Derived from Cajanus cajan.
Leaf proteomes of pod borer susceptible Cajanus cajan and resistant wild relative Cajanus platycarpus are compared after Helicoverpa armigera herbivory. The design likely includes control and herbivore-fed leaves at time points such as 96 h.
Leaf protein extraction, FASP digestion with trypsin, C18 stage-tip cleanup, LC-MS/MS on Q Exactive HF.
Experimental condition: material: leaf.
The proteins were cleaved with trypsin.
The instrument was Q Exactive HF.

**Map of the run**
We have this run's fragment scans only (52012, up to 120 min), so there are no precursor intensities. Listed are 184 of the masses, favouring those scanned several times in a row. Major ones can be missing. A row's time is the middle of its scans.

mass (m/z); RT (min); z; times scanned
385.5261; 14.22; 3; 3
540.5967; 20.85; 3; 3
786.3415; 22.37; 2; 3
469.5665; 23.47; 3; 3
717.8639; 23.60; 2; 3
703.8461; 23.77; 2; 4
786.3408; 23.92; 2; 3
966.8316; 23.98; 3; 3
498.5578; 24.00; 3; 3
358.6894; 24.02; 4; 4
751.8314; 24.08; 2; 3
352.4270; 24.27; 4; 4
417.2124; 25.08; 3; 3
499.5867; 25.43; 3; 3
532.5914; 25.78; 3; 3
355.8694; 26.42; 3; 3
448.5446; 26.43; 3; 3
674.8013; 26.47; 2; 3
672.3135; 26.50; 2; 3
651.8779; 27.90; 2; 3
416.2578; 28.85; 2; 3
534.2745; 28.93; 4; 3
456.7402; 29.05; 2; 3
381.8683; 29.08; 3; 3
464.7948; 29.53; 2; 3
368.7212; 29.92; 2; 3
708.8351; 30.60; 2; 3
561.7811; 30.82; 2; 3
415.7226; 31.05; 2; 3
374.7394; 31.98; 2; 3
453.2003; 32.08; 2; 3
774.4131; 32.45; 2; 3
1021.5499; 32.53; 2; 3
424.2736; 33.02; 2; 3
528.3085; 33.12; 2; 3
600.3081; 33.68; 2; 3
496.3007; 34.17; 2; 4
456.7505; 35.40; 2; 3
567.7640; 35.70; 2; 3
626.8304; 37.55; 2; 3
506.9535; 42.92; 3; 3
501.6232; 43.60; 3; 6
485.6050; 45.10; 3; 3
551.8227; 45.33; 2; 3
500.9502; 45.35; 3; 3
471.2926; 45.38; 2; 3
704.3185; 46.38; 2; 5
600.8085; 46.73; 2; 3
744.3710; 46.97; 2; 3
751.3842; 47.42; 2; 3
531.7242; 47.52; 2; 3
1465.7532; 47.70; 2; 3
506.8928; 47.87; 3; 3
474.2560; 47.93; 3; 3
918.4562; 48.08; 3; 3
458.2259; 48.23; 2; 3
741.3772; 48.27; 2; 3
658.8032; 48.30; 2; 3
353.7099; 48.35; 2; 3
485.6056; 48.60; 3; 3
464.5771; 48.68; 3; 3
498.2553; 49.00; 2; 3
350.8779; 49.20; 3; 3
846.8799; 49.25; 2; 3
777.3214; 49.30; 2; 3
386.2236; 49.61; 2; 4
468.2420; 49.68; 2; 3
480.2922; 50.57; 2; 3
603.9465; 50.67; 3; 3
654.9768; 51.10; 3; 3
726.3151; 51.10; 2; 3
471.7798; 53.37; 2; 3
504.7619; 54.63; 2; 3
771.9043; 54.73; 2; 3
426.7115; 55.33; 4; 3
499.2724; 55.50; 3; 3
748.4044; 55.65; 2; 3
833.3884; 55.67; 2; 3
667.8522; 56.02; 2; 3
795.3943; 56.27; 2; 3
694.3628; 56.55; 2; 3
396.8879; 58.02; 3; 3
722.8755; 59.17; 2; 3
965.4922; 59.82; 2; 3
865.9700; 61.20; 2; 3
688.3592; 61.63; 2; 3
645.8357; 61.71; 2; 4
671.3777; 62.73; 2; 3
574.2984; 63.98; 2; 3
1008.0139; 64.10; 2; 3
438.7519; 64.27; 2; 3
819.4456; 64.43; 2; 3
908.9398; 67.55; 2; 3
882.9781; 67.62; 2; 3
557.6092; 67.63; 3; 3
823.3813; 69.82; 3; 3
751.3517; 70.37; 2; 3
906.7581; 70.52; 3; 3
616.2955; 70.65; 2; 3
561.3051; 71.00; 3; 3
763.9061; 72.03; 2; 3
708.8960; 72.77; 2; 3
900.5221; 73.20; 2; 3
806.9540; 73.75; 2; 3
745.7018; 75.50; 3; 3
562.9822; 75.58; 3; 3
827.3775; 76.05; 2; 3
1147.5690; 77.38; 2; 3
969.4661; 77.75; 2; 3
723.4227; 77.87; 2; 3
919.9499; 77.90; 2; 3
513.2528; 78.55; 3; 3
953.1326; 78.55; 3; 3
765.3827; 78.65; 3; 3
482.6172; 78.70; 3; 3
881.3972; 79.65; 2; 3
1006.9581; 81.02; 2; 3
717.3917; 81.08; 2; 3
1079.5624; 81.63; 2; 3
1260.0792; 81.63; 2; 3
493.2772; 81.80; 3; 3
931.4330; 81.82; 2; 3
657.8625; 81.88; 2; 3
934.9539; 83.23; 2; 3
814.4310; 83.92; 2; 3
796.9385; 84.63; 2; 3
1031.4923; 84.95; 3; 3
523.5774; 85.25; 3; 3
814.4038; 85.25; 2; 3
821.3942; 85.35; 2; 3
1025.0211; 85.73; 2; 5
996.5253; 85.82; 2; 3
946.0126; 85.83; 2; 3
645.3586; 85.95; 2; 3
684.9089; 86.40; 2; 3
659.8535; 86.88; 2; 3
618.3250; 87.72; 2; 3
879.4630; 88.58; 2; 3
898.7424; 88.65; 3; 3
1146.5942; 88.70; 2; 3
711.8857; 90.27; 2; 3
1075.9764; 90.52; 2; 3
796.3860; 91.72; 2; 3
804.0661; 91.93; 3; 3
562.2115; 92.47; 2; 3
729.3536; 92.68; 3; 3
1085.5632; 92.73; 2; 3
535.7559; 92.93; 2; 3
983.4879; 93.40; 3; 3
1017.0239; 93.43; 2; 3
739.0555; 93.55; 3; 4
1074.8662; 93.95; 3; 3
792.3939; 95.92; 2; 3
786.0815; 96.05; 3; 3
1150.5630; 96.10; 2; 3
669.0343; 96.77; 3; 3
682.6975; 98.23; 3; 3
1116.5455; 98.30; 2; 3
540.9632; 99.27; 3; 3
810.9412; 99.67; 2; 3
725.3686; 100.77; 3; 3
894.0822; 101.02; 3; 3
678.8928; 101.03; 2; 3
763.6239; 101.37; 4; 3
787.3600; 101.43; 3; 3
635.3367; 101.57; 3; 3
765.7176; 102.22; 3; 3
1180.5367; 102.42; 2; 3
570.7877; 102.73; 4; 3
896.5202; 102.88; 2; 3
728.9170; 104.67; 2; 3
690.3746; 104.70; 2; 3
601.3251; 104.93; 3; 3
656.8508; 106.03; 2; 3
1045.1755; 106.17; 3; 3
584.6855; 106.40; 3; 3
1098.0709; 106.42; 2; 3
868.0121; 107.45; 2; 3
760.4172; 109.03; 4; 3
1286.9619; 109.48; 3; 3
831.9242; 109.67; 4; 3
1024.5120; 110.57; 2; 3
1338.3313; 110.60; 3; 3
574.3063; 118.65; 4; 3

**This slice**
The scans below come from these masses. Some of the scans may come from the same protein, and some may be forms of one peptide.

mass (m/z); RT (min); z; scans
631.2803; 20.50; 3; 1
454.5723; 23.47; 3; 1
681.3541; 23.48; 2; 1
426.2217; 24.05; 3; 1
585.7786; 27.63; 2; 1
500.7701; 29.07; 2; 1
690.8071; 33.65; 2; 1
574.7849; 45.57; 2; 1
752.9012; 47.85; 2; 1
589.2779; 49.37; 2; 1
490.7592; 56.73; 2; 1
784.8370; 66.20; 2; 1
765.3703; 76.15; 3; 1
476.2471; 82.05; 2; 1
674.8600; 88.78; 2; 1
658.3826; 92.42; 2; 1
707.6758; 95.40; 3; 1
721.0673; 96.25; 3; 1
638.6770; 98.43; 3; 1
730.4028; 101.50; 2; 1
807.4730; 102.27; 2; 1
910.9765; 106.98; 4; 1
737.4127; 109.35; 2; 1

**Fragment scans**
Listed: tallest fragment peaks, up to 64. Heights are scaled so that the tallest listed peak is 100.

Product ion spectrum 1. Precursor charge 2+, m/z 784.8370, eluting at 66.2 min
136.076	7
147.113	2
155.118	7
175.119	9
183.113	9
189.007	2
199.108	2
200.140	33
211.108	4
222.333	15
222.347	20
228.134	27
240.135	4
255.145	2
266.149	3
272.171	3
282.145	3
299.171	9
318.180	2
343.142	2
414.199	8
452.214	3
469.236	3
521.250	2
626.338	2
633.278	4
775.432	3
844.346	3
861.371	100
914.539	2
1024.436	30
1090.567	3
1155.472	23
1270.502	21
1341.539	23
Sequence: NLADMYPMNC(+57.02)SPR (confident)
From: Protein transport protein Sec24-like At3g07100 family (KK1_010873, A0A151TX47)
Assigned peaks: {"y1": 175.119, "y2": 272.171, "y5": 633.278, "y7": 861.371, "y8": 1024.436, "y9": 1155.472, "y10": 1270.502, "y11": 1341.539, "b2": 228.134, "b3": 299.171, "b4": 414.199, "y2-NH3": 255.145, "y7-NH3": 844.346, "b2-NH3": 211.108, "b3-NH3": 282.145, "a2": 200.140, "internal PMN": 343.142, "immonium Y": 136.076}

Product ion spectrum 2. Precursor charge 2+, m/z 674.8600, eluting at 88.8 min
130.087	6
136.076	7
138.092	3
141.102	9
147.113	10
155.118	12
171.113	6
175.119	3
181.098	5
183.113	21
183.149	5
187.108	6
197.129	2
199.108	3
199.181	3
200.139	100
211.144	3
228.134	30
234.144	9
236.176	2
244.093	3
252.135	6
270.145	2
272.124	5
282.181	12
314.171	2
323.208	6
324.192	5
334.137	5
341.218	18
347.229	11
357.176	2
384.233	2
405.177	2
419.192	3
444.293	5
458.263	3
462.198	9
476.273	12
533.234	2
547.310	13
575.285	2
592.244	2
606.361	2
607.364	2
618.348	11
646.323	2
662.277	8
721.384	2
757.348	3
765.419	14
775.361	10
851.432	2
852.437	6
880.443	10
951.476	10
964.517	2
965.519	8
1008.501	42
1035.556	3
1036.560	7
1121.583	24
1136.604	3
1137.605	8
Sequence: NLLGADFAAELSK (confident)
From: Protein transport protein Sec24-like At3g07100 family (KK1_010873, A0A151TX47)
Assigned peaks: {"y1": 147.113, "y2": 234.144, "y3": 347.229, "y4": 476.273, "y5": 547.310, "y6": 618.348, "y7": 765.419, "y8": 880.443, "y9": 951.476, "y10": 1008.501, "y11": 1121.583, "b2": 228.134, "b3": 341.218, "y1-NH3": 130.087, "y4-H2O": 458.263, "b3-H2O": 323.208, "b3-NH3": 324.192, "a2": 200.139, "internal LG": 171.113, "internal GAD": 244.093, "internal AAE": 272.124, "internal AEL": 314.171, "internal LGAD": 357.176, "internal ADFA": 405.177, "internal FAAE": 419.192}

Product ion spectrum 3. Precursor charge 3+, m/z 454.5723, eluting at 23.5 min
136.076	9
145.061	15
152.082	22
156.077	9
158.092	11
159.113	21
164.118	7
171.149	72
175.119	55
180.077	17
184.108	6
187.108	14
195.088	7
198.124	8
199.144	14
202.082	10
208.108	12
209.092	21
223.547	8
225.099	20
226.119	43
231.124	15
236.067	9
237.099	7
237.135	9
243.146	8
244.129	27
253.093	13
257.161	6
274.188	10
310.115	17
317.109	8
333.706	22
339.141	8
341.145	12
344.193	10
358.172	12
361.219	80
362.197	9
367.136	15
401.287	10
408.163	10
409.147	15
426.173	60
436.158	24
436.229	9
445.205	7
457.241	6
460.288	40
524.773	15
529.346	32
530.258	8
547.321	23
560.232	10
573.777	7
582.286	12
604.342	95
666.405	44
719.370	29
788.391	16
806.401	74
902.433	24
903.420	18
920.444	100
Sequence: VVDKNSDGSVSVR (confident)
From: Protein-L-isoaspartate O-methyltransferase (KK1_031793, A0A151RVU3)
Assigned peaks: {"y1": 175.119, "y2": 274.188, "y3": 361.219, "y4": 460.288, "y5": 547.321, "y6": 604.342, "y7": 719.370, "y8": 806.401, "y9": 920.444, "y10^2": 524.773, "y11^2": 582.286, "b2": 199.144, "y1-NH3": 158.092, "y2-NH3": 257.161, "y3-NH3": 344.193, "y8-H2O": 788.391, "y9-NH3": 903.420, "y11-NH3^2": 573.777, "a2": 171.149, "internal GS": 145.061, "internal SV-CO": 159.113, "internal SV": 187.108, "internal NS": 202.082, "internal KN": 243.146, "internal DK": 244.129, "internal NSD": 317.109, "internal DKN": 358.172, "internal DKNS": 445.205, "internal VDKN": 457.241}

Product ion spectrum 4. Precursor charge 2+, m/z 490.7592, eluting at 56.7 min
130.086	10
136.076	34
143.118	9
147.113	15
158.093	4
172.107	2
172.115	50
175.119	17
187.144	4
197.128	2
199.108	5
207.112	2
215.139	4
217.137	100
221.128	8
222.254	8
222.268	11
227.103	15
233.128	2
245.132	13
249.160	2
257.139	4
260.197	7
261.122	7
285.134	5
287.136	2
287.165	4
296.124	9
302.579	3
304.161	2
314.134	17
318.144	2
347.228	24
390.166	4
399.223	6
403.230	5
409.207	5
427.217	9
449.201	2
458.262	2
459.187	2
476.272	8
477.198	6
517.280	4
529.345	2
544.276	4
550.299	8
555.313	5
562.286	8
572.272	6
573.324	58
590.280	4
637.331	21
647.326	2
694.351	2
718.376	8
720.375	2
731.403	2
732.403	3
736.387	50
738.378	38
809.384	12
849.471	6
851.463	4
Sequence: MIYPESLK (confident)
From: Protein transport protein Sec24-like At3g07100 family (KK1_010873, A0A151TX47)
Assigned peaks: {"y1": 147.113, "y2": 260.197, "y3": 347.228, "y4": 476.272, "y5": 573.324, "y5^2": 287.165, "y6": 736.387, "y7": 849.471, "b2": 245.132, "y1-NH3": 130.086, "y4-H2O": 458.262, "y5-H2O": 555.313, "y6-H2O": 718.376, "a2": 217.137, "internal PE-CO": 199.108, "internal PE": 227.103, "internal YP-CO": 233.128, "internal YP": 261.122, "internal PES-H2O": 296.124, "internal PES": 314.134, "internal YPE": 390.166, "internal PESL": 427.217, "internal YPES": 477.198, "immonium Y": 136.076}

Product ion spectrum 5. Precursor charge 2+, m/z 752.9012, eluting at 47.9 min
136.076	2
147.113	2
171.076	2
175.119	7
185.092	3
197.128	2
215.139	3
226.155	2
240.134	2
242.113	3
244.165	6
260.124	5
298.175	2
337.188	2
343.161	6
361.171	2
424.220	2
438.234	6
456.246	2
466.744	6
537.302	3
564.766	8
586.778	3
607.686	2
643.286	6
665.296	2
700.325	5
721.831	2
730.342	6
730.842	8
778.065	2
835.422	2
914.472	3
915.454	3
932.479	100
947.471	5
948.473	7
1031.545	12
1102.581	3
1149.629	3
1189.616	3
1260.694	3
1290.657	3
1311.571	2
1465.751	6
Sequence: LTTSAVPSSQSLASR (confident)
From: Protein transport protein Sec24-like At3g07100 family (KK1_010873, A0A151TX47)
Assigned peaks: {"y1": 175.119, "y8": 835.422, "y9": 932.479, "y9^2": 466.744, "y10": 1031.545, "y11": 1102.581, "y12": 1189.616, "y13": 1290.657, "b2": 215.139, "y9-H2O": 914.472, "y9-NH3": 915.454, "b2-H2O": 197.128, "b3-H2O": 298.175, "b5-H2O": 456.246, "internal PS": 185.092, "internal TSA-H2O": 242.113, "internal TSA": 260.124, "internal TTSA": 361.171}

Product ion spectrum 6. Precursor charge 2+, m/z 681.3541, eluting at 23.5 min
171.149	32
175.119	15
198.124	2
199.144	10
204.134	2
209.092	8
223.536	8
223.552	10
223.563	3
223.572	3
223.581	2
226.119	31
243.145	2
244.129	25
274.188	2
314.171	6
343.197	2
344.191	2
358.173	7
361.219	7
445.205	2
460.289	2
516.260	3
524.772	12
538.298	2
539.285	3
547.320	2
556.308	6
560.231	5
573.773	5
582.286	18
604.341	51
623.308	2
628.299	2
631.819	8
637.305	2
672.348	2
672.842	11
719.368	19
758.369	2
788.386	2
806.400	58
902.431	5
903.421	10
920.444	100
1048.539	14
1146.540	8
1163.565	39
The same neutral mass as scan 3, at another charge and at about the same time. Shared peaks include scan 3's y4, y5, y6, y7, y8, y9, y10^2 and y11^2.
Sequence: VVDKNSDGSVSVR (confident)
From: Protein-L-isoaspartate O-methyltransferase (KK1_031793, A0A151RVU3)
Assigned peaks: {"y1": 175.119, "y2": 274.188, "y3": 361.219, "y4": 460.289, "y5": 547.320, "y6": 604.341, "y7": 719.368, "y8": 806.400, "y9": 920.444, "y10": 1048.539, "y10^2": 524.772, "y11": 1163.565, "y11^2": 582.286, "y12^2": 631.819, "b2": 199.144, "b3": 314.171, "b5": 556.308, "b7": 758.369, "y3-NH3": 344.191, "y8-H2O": 788.386, "y9-NH3": 903.421, "y10-NH3^2": 516.260, "y11-NH3": 1146.540, "y11-NH3^2": 573.773, "y12-NH3^2": 623.308, "b5-H2O": 538.298, "b5-NH3": 539.285, "a2": 171.149, "prec-H2O^2": 672.348, "prec-NH3^2": 672.842, "internal KN": 243.145, "internal DK": 244.129, "internal VDK": 343.197, "internal DKN": 358.173, "internal DKNS": 445.205}

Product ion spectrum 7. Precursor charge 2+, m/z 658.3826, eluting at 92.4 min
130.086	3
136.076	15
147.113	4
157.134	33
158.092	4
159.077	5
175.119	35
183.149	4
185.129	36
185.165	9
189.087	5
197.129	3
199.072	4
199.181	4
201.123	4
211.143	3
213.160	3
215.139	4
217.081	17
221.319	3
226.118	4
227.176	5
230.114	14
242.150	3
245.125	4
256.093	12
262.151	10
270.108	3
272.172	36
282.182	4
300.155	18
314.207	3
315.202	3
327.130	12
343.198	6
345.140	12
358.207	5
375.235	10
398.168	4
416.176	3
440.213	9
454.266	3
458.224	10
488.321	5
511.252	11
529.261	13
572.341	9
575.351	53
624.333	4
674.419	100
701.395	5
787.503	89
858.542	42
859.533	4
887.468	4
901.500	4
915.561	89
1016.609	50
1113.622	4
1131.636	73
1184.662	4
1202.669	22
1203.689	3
Sequence: LADTGAIVSLLSR (confident)
From: Protein transport protein Sec24-like At3g07100 family (KK1_010873, A0A151TX47)
Assigned peaks: {"y1": 175.119, "y2": 262.151, "y3": 375.235, "y4": 488.321, "y5": 575.351, "y6": 674.419, "y7": 787.503, "y8": 858.542, "y9": 915.561, "y10": 1016.609, "y11": 1131.636, "y12": 1202.669, "b2": 185.129, "b3": 300.155, "b5": 458.224, "b6": 529.261, "y1-NH3": 158.092, "y2-NH3": 245.125, "y3-NH3": 358.207, "y11-H2O": 1113.622, "y12-H2O": 1184.662, "b5-H2O": 440.213, "b6-H2O": 511.252, "b7-H2O": 624.333, "a2": 157.134, "internal TG": 159.077, "internal IV-CO": 185.165, "internal DT-CO": 189.087, "internal DT-H2O": 199.072, "internal LL-CO": 199.181, "internal SL": 201.123, "internal IV": 213.160, "internal DT": 217.081, "internal LL": 227.176, "internal TGA": 230.114, "internal GAI": 242.150, "internal SLL": 314.207, "internal TGAI": 343.198, "internal ADTG": 345.140}

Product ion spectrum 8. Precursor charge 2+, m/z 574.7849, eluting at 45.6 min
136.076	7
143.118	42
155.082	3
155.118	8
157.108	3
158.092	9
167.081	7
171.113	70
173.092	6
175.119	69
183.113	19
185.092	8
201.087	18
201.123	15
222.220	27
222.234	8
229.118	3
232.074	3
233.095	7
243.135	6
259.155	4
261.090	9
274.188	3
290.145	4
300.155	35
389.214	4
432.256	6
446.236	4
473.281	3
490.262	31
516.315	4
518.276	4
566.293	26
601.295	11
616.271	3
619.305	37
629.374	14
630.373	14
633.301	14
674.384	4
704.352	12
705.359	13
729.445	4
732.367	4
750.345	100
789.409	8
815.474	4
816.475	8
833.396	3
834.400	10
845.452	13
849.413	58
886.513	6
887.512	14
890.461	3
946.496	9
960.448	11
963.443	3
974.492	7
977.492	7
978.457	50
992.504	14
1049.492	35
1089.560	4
Sequence: VAEVMETVDR (confident)
From: Protein-L-isoaspartate O-methyltransferase (KK1_031793, A0A151RVU3)
Assigned peaks: {"y1": 175.119, "y2": 290.145, "y3": 389.214, "y4": 490.262, "y5": 619.305, "y6": 750.345, "y7": 849.413, "y8": 978.457, "y9": 1049.492, "b2": 171.113, "b3": 300.155, "y1-H2O": 157.108, "y1-NH3": 158.092, "y5-H2O": 601.295, "y8-H2O": 960.448, "a2": 143.118, "internal AE-CO": 173.092, "internal TV-H2O": 183.113, "internal AE": 201.087, "internal TV": 201.123, "internal EV": 229.118, "internal ME-CO": 233.095, "internal ME": 261.090}

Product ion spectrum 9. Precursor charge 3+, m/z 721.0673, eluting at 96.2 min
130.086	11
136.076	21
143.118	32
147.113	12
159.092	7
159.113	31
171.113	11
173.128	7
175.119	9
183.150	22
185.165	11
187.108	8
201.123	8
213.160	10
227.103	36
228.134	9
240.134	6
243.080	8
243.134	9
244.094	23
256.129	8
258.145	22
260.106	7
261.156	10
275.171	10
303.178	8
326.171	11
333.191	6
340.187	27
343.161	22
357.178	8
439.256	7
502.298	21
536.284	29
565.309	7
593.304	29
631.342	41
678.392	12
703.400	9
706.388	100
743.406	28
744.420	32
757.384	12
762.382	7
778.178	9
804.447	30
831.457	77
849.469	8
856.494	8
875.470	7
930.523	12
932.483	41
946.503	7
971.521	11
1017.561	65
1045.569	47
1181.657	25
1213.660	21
Sequence: AVGVEHIPELVSVSIENIQK (confident)
From: Protein-L-isoaspartate O-methyltransferase (KK1_031793, A0A151RVU3)
Assigned peaks: {"y1": 147.113, "y2": 275.171, "y4": 502.298, "y5": 631.342, "y6": 744.420, "y7": 831.457, "y8": 930.523, "y9": 1017.561, "b2": 171.113, "b3": 228.134, "b6": 593.304, "b7": 706.388, "b9": 932.483, "b10": 1045.569, "y1-NH3": 130.086, "y2-NH3": 258.145, "b12-H2O": 1213.660, "a2": 143.118, "a6": 565.309, "a7": 678.392, "internal VS-CO": 159.113, "internal SI-CO": 173.128, "internal LV-CO": 185.165, "internal VS": 187.108, "internal SI": 201.123, "internal LV": 213.160, "internal PE": 227.103, "internal EL": 243.134, "internal EN": 244.094, "internal IPE": 340.187, "internal IEN": 357.178, "internal PELV": 439.256}
Likely also present: VC(+57.02)PIDLPVVDWK/2 at m/z 720.88, with b2 260.106, y2 333.191, y6 743.406, y7 856.494, y8 971.521, y10 1181.657

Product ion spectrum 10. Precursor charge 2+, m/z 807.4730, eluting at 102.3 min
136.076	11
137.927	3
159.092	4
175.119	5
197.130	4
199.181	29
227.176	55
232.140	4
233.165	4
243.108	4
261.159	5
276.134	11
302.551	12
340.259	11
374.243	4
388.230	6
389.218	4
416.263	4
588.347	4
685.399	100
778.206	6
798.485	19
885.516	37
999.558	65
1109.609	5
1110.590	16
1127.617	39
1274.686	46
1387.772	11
Sequence: LLIFQNSLPSLGVGR (confident)
From: Protein transport protein Sec24-like At3g07100 family (KK1_010873, A0A151TX47)
Assigned peaks: {"y1": 175.119, "y2": 232.140, "y4": 388.230, "y6": 588.347, "y7": 685.399, "y8": 798.485, "y9": 885.516, "y10": 999.558, "y11": 1127.617, "y12": 1274.686, "y13": 1387.772, "b2": 227.176, "b3": 340.259, "y11-H2O": 1109.609, "y11-NH3": 1110.590, "a2": 199.181, "internal IF-CO": 233.165, "internal QN": 243.108, "internal IF": 261.159, "internal FQ": 276.134, "internal LIF": 374.243, "internal IFQ": 389.218}

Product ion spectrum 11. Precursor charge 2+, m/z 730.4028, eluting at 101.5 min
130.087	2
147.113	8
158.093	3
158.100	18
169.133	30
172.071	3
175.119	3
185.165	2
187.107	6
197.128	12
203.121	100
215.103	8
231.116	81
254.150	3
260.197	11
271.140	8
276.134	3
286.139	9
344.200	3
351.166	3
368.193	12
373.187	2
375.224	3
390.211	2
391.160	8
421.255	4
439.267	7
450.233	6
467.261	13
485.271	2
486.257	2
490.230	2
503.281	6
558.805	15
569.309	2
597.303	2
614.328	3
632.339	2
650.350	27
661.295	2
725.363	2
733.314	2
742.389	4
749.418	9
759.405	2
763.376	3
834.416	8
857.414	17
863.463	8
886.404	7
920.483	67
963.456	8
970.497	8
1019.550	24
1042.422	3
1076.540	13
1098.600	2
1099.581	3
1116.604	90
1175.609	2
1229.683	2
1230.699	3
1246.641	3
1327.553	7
Sequence: MVIPVGNVFQDLK (confident)
From: Protein-L-isoaspartate O-methyltransferase (KK1_031793, A0A151RVU3)
Assigned peaks: {"y1": 147.113, "y2": 260.197, "y3": 375.224, "y4": 503.281, "y5": 650.350, "y6": 749.418, "y7": 863.463, "y8": 920.483, "y9": 1019.550, "y10": 1116.604, "y10^2": 558.805, "y11": 1229.683, "b2": 231.116, "b3": 344.200, "y1-NH3": 130.087, "y4-H2O": 485.271, "y4-NH3": 486.257, "y5-H2O": 632.339, "y10-H2O": 1098.600, "y10-NH3": 1099.581, "a2": 203.121, "internal PV-CO": 169.133, "internal GN": 172.071, "internal PV": 197.128, "internal PVG": 254.150, "internal VGN": 271.140, "internal FQ": 276.134, "internal PVGN": 368.193, "internal FQD": 391.160, "internal PVGNV": 467.261, "internal VFQD": 490.230, "internal PVGNVF": 614.328}
Likely also present: DVAVLEAMLESGAR/2 at m/z 730.88, with y1 175.119, b2 215.103, b3 286.139, y4 390.211, y7 763.376, y8 834.416, y9 963.456, y10 1076.540, y11 1175.609, y12 1246.641

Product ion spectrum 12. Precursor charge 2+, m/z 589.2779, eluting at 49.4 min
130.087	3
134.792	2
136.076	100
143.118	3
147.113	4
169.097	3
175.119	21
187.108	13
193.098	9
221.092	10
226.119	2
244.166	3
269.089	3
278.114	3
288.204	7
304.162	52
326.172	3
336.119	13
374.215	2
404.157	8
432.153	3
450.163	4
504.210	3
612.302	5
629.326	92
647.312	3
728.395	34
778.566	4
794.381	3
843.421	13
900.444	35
Sequence: GGYGDVPLDER (confident)
From: Protein transport protein Sec24-like At3g07100 family (KK1_010873, A0A151TX47)
Assigned peaks: {"y1": 175.119, "y2": 304.162, "y5": 629.326, "y6": 728.395, "y7": 843.421, "y8": 900.444, "b3": 278.114, "b5": 450.163, "y5-NH3": 612.302, "b5-H2O": 432.153, "internal GY-CO": 193.098, "internal GY": 221.092, "internal PLD": 326.172, "internal YGD": 336.119, "immonium Y": 136.076}

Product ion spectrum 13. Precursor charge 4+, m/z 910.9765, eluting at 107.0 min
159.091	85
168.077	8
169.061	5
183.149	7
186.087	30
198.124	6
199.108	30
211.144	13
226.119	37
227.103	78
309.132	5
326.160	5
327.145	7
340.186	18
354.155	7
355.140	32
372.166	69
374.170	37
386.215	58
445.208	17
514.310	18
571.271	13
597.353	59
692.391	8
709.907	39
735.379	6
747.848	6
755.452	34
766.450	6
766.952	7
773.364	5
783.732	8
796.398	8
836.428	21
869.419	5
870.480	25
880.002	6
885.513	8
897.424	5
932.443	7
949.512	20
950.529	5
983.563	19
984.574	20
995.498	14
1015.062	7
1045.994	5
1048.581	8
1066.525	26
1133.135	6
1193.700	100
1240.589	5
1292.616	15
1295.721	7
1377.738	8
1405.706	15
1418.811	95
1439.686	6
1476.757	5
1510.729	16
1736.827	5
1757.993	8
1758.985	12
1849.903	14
Sequence: QGWPEFAPYDAIHVGAAAPEIPQPLIDQLKPGGR as its M+2 isotope (fairly confident)
From: Protein-L-isoaspartate O-methyltransferase (KK1_031793, A0A151RVU3)
Assigned peaks: {"y4": 386.215, "y5": 514.310, "y7": 755.452, "y8": 870.480, "y9": 983.563, "y11": 1193.700, "y11^2": 597.353, "y13": 1418.811, "y13^2": 709.907, "y14^2": 766.450, "y16": 1757.993, "y18^2": 950.529, "b2": 186.087, "b3": 372.166, "b2-H2O": 168.077, "b2-NH3": 169.061, "b3-H2O": 354.155, "b3-NH3": 355.140, "b13-H2O^2": 747.848, "b17-NH3^2": 897.424, "b18-H2O^2": 932.443, "b20-NH3^2": 1045.994, "internal IP-CO": 183.149, "internal PQ-CO": 198.124, "internal PE-CO": 199.108, "internal IP": 211.144, "internal PQ": 226.119, "internal PE": 227.103, "internal PEI": 340.186, "internal PEF": 374.170, "internal PEFA": 445.208, "immonium W": 159.091, "y14^2+i": 766.952, "y9+i": 984.574, "y16+i": 1758.985}

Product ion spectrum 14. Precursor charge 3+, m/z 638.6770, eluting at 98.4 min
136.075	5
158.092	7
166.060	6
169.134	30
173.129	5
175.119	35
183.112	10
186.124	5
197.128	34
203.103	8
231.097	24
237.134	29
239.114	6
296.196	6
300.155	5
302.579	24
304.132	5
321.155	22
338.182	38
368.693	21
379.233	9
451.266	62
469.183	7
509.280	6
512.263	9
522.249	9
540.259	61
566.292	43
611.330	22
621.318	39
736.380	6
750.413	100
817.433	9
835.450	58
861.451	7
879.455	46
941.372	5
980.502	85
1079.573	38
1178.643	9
Sequence: VHTMAVPVVTELADIYR (confident)
From: Protein transport protein Sec24-like At3g07100 family (KK1_010873, A0A151TX47)
Assigned peaks: {"y1": 175.119, "y3": 451.266, "y4": 566.292, "y6": 750.413, "y7": 879.455, "y8": 980.502, "y9": 1079.573, "y10": 1178.643, "b2": 237.134, "b3": 338.182, "b5": 540.259, "b7": 736.380, "b7^2": 368.693, "b8": 835.450, "y1-NH3": 158.092, "y2-NH3": 321.155, "y7-H2O": 861.451, "b5-H2O": 522.249, "b6-H2O": 621.318, "b8-H2O": 817.433, "b10-H2O^2": 509.280, "a5": 512.263, "internal VP-CO": 169.134, "internal VP": 197.128, "internal TE-CO": 203.103, "internal TE": 231.097, "internal HT": 239.114, "internal VPV": 296.196, "internal LAD": 300.155, "internal TMA": 304.132, "immonium Y": 136.075}

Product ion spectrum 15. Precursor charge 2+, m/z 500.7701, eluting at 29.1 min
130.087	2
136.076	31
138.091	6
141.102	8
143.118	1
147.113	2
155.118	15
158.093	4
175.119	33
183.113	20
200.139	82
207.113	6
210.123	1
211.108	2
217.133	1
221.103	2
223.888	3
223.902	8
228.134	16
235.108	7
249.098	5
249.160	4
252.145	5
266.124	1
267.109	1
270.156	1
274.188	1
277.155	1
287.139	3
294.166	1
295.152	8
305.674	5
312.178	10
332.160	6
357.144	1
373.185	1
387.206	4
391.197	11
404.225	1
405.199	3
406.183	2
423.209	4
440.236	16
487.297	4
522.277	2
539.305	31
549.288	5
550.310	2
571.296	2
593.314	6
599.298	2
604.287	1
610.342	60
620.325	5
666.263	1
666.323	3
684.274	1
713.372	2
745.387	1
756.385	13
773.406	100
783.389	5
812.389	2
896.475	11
Sequence: NLYAVQHR (confident)
From: Protein transport protein Sec24-like At3g07100 family (KK1_010873, A0A151TX47)
Assigned peaks: {"y1": 175.119, "y2": 312.178, "y3": 440.236, "y4": 539.305, "y4^2": 270.156, "y5": 610.342, "y5^2": 305.674, "y6": 773.406, "y6^2": 387.206, "b2": 228.134, "b3": 391.197, "y1-NH3": 158.093, "y2-H2O": 294.166, "y2-NH3": 295.152, "y3-NH3": 423.209, "y4-NH3": 522.277, "y5-NH3": 593.314, "y6-NH3": 756.385, "b2-H2O": 210.123, "b2-NH3": 211.108, "b3-H2O": 373.185, "b7-NH3^2": 405.199, "a2": 200.139, "internal YA-CO": 207.113, "internal YA": 235.108, "internal LY-CO": 249.160, "internal QH": 266.124, "internal LY": 277.155, "immonium Y": 136.076}

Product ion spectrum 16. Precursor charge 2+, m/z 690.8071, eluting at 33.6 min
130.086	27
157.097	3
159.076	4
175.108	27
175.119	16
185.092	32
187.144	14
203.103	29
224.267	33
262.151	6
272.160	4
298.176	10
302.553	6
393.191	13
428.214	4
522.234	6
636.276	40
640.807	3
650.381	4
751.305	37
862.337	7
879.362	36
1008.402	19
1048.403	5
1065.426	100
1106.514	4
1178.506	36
Sequence: TTLGEQDNEMSR (confident)
From: Protein transport protein Sec24-like At3g07100 family (KK1_010873, A0A151TX47)
Assigned peaks: {"y1": 175.119, "y2": 262.151, "y3": 393.191, "y4": 522.234, "y5": 636.276, "y6": 751.305, "y7": 879.362, "y8": 1008.402, "y9": 1065.426, "y10": 1178.506, "b2": 203.103, "y7-NH3": 862.337, "y9-NH3": 1048.403, "b2-H2O": 185.092, "b3-H2O": 298.176, "a2": 175.108, "internal TLG": 272.160, "internal LGEQ": 428.214}

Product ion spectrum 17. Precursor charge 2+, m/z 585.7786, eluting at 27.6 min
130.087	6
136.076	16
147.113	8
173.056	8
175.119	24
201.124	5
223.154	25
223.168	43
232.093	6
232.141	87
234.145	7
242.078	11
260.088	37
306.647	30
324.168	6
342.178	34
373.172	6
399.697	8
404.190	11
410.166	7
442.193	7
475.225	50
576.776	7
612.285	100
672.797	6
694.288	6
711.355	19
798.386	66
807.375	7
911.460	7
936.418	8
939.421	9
Sequence: DGSLSVHAGDGR (confident)
From: Protein-L-isoaspartate O-methyltransferase (KK1_031793, A0A151RVU3)
Assigned peaks: {"y1": 175.119, "y2": 232.141, "y4": 404.190, "y5": 475.225, "y6": 612.285, "y6^2": 306.647, "y7": 711.355, "y8": 798.386, "y8^2": 399.697, "b2": 173.056, "b3": 260.088, "b4": 373.172, "b10": 939.421, "b3-H2O": 242.078, "b5-H2O": 442.193, "a3": 232.093, "prec-H2O^2": 576.776, "internal SL": 201.124, "internal SVH": 324.168}

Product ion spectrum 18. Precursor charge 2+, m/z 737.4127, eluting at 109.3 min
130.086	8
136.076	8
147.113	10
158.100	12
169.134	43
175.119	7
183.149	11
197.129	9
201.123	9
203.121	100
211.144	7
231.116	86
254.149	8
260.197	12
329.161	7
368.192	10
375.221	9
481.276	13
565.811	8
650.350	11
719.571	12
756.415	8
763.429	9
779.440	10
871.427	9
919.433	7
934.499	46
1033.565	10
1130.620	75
Sequence: MVIPVGNIFQDLK (confident)
From: a variant or close relative of Protein-L-isoaspartate O-methyltransferase (KK1_031793, A0A151RVU3)
Assigned peaks: {"y1": 147.113, "y2": 260.197, "y3": 375.221, "y5": 650.350, "y6": 763.429, "y8": 934.499, "y9": 1033.565, "y10": 1130.620, "y10^2": 565.811, "b2": 231.116, "y1-NH3": 130.086, "a2": 203.121, "internal PV-CO": 169.134, "internal IP-CO": 183.149, "internal PV": 197.129, "internal IP": 211.144, "internal PVG": 254.149, "internal PVGN": 368.192, "internal PVGNI": 481.276}

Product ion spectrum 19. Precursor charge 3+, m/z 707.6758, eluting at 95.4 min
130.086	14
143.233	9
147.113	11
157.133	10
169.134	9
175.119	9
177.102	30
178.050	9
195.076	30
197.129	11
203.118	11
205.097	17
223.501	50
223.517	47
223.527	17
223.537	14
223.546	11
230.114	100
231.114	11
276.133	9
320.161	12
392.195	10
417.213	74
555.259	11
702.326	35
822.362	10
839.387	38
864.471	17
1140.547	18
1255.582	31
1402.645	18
Sequence: TQIGFATFDSTIHFYNMK (confident)
From: Protein transport protein Sec24-like At3g07100 family (KK1_010873, A0A151TX47)
Assigned peaks: {"y1": 147.113, "y3": 392.195, "y4": 555.259, "y5": 702.326, "y6": 839.387, "y9": 1140.547, "y10": 1255.582, "y11": 1402.645, "b2": 230.114, "y1-NH3": 130.086, "y6-NH3": 822.362, "internal GF-CO": 177.102, "internal GF": 205.097, "internal GFA": 276.133, "internal FAT": 320.161}

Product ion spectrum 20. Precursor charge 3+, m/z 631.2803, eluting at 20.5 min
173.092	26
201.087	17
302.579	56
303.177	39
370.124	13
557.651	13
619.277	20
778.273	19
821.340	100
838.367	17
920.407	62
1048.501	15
Sequence: AEQEEEQKVSDSNDAGR (fairly confident)
From: RRM domain-containing protein (KK1_003210, A0A151SQC6)
Assigned peaks: {"y3": 303.177, "y6": 619.277, "y8": 821.340, "y9": 920.407, "y10": 1048.501, "b2": 201.087, "a2": 173.092}

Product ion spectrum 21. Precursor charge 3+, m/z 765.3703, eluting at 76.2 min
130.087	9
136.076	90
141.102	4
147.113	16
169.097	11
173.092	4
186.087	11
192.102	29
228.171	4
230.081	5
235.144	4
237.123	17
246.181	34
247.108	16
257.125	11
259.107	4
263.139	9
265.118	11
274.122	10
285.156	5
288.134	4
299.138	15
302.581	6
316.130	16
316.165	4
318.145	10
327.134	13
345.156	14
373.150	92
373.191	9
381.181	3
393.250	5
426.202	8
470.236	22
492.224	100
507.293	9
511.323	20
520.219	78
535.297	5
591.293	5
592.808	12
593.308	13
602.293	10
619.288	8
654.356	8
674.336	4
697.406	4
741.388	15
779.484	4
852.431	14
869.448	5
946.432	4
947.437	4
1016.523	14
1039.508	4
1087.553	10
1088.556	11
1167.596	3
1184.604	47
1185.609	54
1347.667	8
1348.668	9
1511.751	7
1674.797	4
Sequence: YTAGQVYYYPAFQSAIHGEK as its M+1 isotope (confident)
From: Protein transport protein Sec24-like At3g07100 family (KK1_010873, A0A151TX47)
Assigned peaks: {"y1": 147.113, "y4": 470.236, "y6": 654.356, "y7": 741.388, "y8": 869.448, "y9": 1016.523, "y10": 1087.553, "y11": 1184.604, "y11^2": 592.808, "y12": 1347.667, "y12^2": 674.336, "b2": 265.118, "b8": 946.432, "y1-NH3": 130.087, "b2-H2O": 247.108, "b3-H2O": 318.145, "b6-H2O": 602.293, "a2": 237.123, "internal AGQ": 257.125, "internal GQV": 285.156, "internal PAF": 316.165, "internal VYY": 426.202, "immonium Y": 136.076, "y11^2+i": 593.308, "b8+i": 947.437, "y10+i": 1088.556, "y11+i": 1185.609, "y12+i": 1348.668}

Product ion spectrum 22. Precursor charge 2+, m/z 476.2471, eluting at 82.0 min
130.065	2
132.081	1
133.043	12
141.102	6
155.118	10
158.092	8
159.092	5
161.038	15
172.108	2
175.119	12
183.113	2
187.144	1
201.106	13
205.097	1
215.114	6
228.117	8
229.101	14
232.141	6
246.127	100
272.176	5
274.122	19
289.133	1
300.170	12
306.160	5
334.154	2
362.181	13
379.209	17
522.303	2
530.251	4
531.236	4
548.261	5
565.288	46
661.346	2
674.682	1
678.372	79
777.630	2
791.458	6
Sequence: C(+57.02)IIWFGR (confident)
From: Protein transport protein Sec24-like At3g07100 family (KK1_010873, A0A151TX47)
Assigned peaks: {"y1": 175.119, "y2": 232.141, "y3": 379.209, "y4": 565.288, "y5": 678.372, "y6": 791.458, "b2": 274.122, "y1-NH3": 158.092, "y2-NH3": 215.114, "y3-NH3": 362.181, "y4-NH3": 548.261, "y5-NH3": 661.346, "a1": 133.043, "a2": 246.127, "internal FG": 205.097, "internal IW-CO": 272.176, "internal IW": 300.170, "internal WF-CO": 306.160, "internal WF": 334.154, "immonium W": 159.092}

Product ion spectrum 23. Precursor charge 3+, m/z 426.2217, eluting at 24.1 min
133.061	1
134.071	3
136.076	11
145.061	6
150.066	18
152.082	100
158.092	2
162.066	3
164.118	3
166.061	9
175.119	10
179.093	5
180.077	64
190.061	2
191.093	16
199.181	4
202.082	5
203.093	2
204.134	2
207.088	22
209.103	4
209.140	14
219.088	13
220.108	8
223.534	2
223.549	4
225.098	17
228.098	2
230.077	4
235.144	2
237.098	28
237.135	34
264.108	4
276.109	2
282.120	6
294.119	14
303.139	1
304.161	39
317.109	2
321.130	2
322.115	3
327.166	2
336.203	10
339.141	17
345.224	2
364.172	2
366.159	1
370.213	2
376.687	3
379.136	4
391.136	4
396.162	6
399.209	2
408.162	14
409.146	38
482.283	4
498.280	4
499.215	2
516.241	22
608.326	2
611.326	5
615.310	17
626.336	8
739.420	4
Sequence: VYGTDKEHGLR as its M+2 isotope (tentative)
From: Protein transport protein Sec24-like At3g07100 family (KK1_010873, A0A151TX47), if the peptide is right
Assigned peaks: {"y1": 175.119, "y3": 345.224, "y4": 482.283, "y5": 611.326, "y6": 739.420, "y6^2": 370.213, "y1-NH3": 158.092, "a2": 235.144, "immonium Y": 136.076}

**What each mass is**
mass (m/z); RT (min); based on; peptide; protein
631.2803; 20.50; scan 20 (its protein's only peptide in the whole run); AEQEEEQKVSDSNDAGR; RRM domain-containing protein (A0A151SQC6) (rests on one peptide)
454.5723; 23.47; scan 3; VVDKNSDGSVSVR; Protein-L-isoaspartate O-methyltransferase (A0A151RVU3)
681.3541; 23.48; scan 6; VVDKNSDGSVSVR; Protein-L-isoaspartate O-methyltransferase (A0A151RVU3)
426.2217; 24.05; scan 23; VYGTDKEHGLR as its M+2 isotope (uncertain); Protein transport protein Sec24-like At3g07100 family (A0A151TX47), if the peptide is right
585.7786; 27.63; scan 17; DGSLSVHAGDGR; Protein-L-isoaspartate O-methyltransferase (A0A151RVU3)
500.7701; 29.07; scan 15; NLYAVQHR; Protein transport protein Sec24-like At3g07100 family (A0A151TX47)
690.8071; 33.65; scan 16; TTLGEQDNEMSR; Protein transport protein Sec24-like At3g07100 family (A0A151TX47)
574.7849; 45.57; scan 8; VAEVMETVDR; Protein-L-isoaspartate O-methyltransferase (A0A151RVU3)
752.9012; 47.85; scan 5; LTTSAVPSSQSLASR; Protein transport protein Sec24-like At3g07100 family (A0A151TX47)
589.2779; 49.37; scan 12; GGYGDVPLDER; Protein transport protein Sec24-like At3g07100 family (A0A151TX47)
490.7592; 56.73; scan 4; MIYPESLK; Protein transport protein Sec24-like At3g07100 family (A0A151TX47)
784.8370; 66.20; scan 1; NLADMYPMNC(+57.02)SPR; Protein transport protein Sec24-like At3g07100 family (A0A151TX47)
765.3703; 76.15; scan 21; YTAGQVYYYPAFQSAIHGEK as its M+1 isotope; Protein transport protein Sec24-like At3g07100 family (A0A151TX47)
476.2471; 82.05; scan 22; C(+57.02)IIWFGR; Protein transport protein Sec24-like At3g07100 family (A0A151TX47)
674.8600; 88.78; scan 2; NLLGADFAAELSK; Protein transport protein Sec24-like At3g07100 family (A0A151TX47)
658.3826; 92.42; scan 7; LADTGAIVSLLSR; Protein transport protein Sec24-like At3g07100 family (A0A151TX47)
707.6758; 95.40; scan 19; TQIGFATFDSTIHFYNMK; Protein transport protein Sec24-like At3g07100 family (A0A151TX47)
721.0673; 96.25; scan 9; AVGVEHIPELVSVSIENIQK; Protein-L-isoaspartate O-methyltransferase (A0A151RVU3)
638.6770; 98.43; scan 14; VHTMAVPVVTELADIYR; Protein transport protein Sec24-like At3g07100 family (A0A151TX47)
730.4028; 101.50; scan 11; MVIPVGNVFQDLK; Protein-L-isoaspartate O-methyltransferase (A0A151RVU3)
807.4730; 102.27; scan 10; LLIFQNSLPSLGVGR; Protein transport protein Sec24-like At3g07100 family (A0A151TX47)
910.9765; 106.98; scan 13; QGWPEFAPYDAIHVGAAAPEIPQPLIDQLKPGGR as its M+2 isotope; Protein-L-isoaspartate O-methyltransferase (A0A151RVU3)
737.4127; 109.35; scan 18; MVIPVGNIFQDLK; a variant or close relative of Protein-L-isoaspartate O-methyltransferase (A0A151RVU3)

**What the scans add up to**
- Scans 1, 2, 4, 5, 7, 10, 12, 14, 15, 16, 19, 21 and 22: 13 peptides of Protein transport protein Sec24-like At3g07100 family (KK1_010873, A0A151TX47). These scans cover residues 211-223, 227-241, 388-405, 480-494, 556-575, 665-694, 725-732, 737-744, 761-771, 839-845 and 854-878 of its 942 residues. Scan 23 may belong here too.
- Scans 3, 6, 8, 9, 11, 13, 17 and 18: 7 peptides of Protein-L-isoaspartate O-methyltransferase (KK1_031793, A0A151RVU3) or of its close relatives.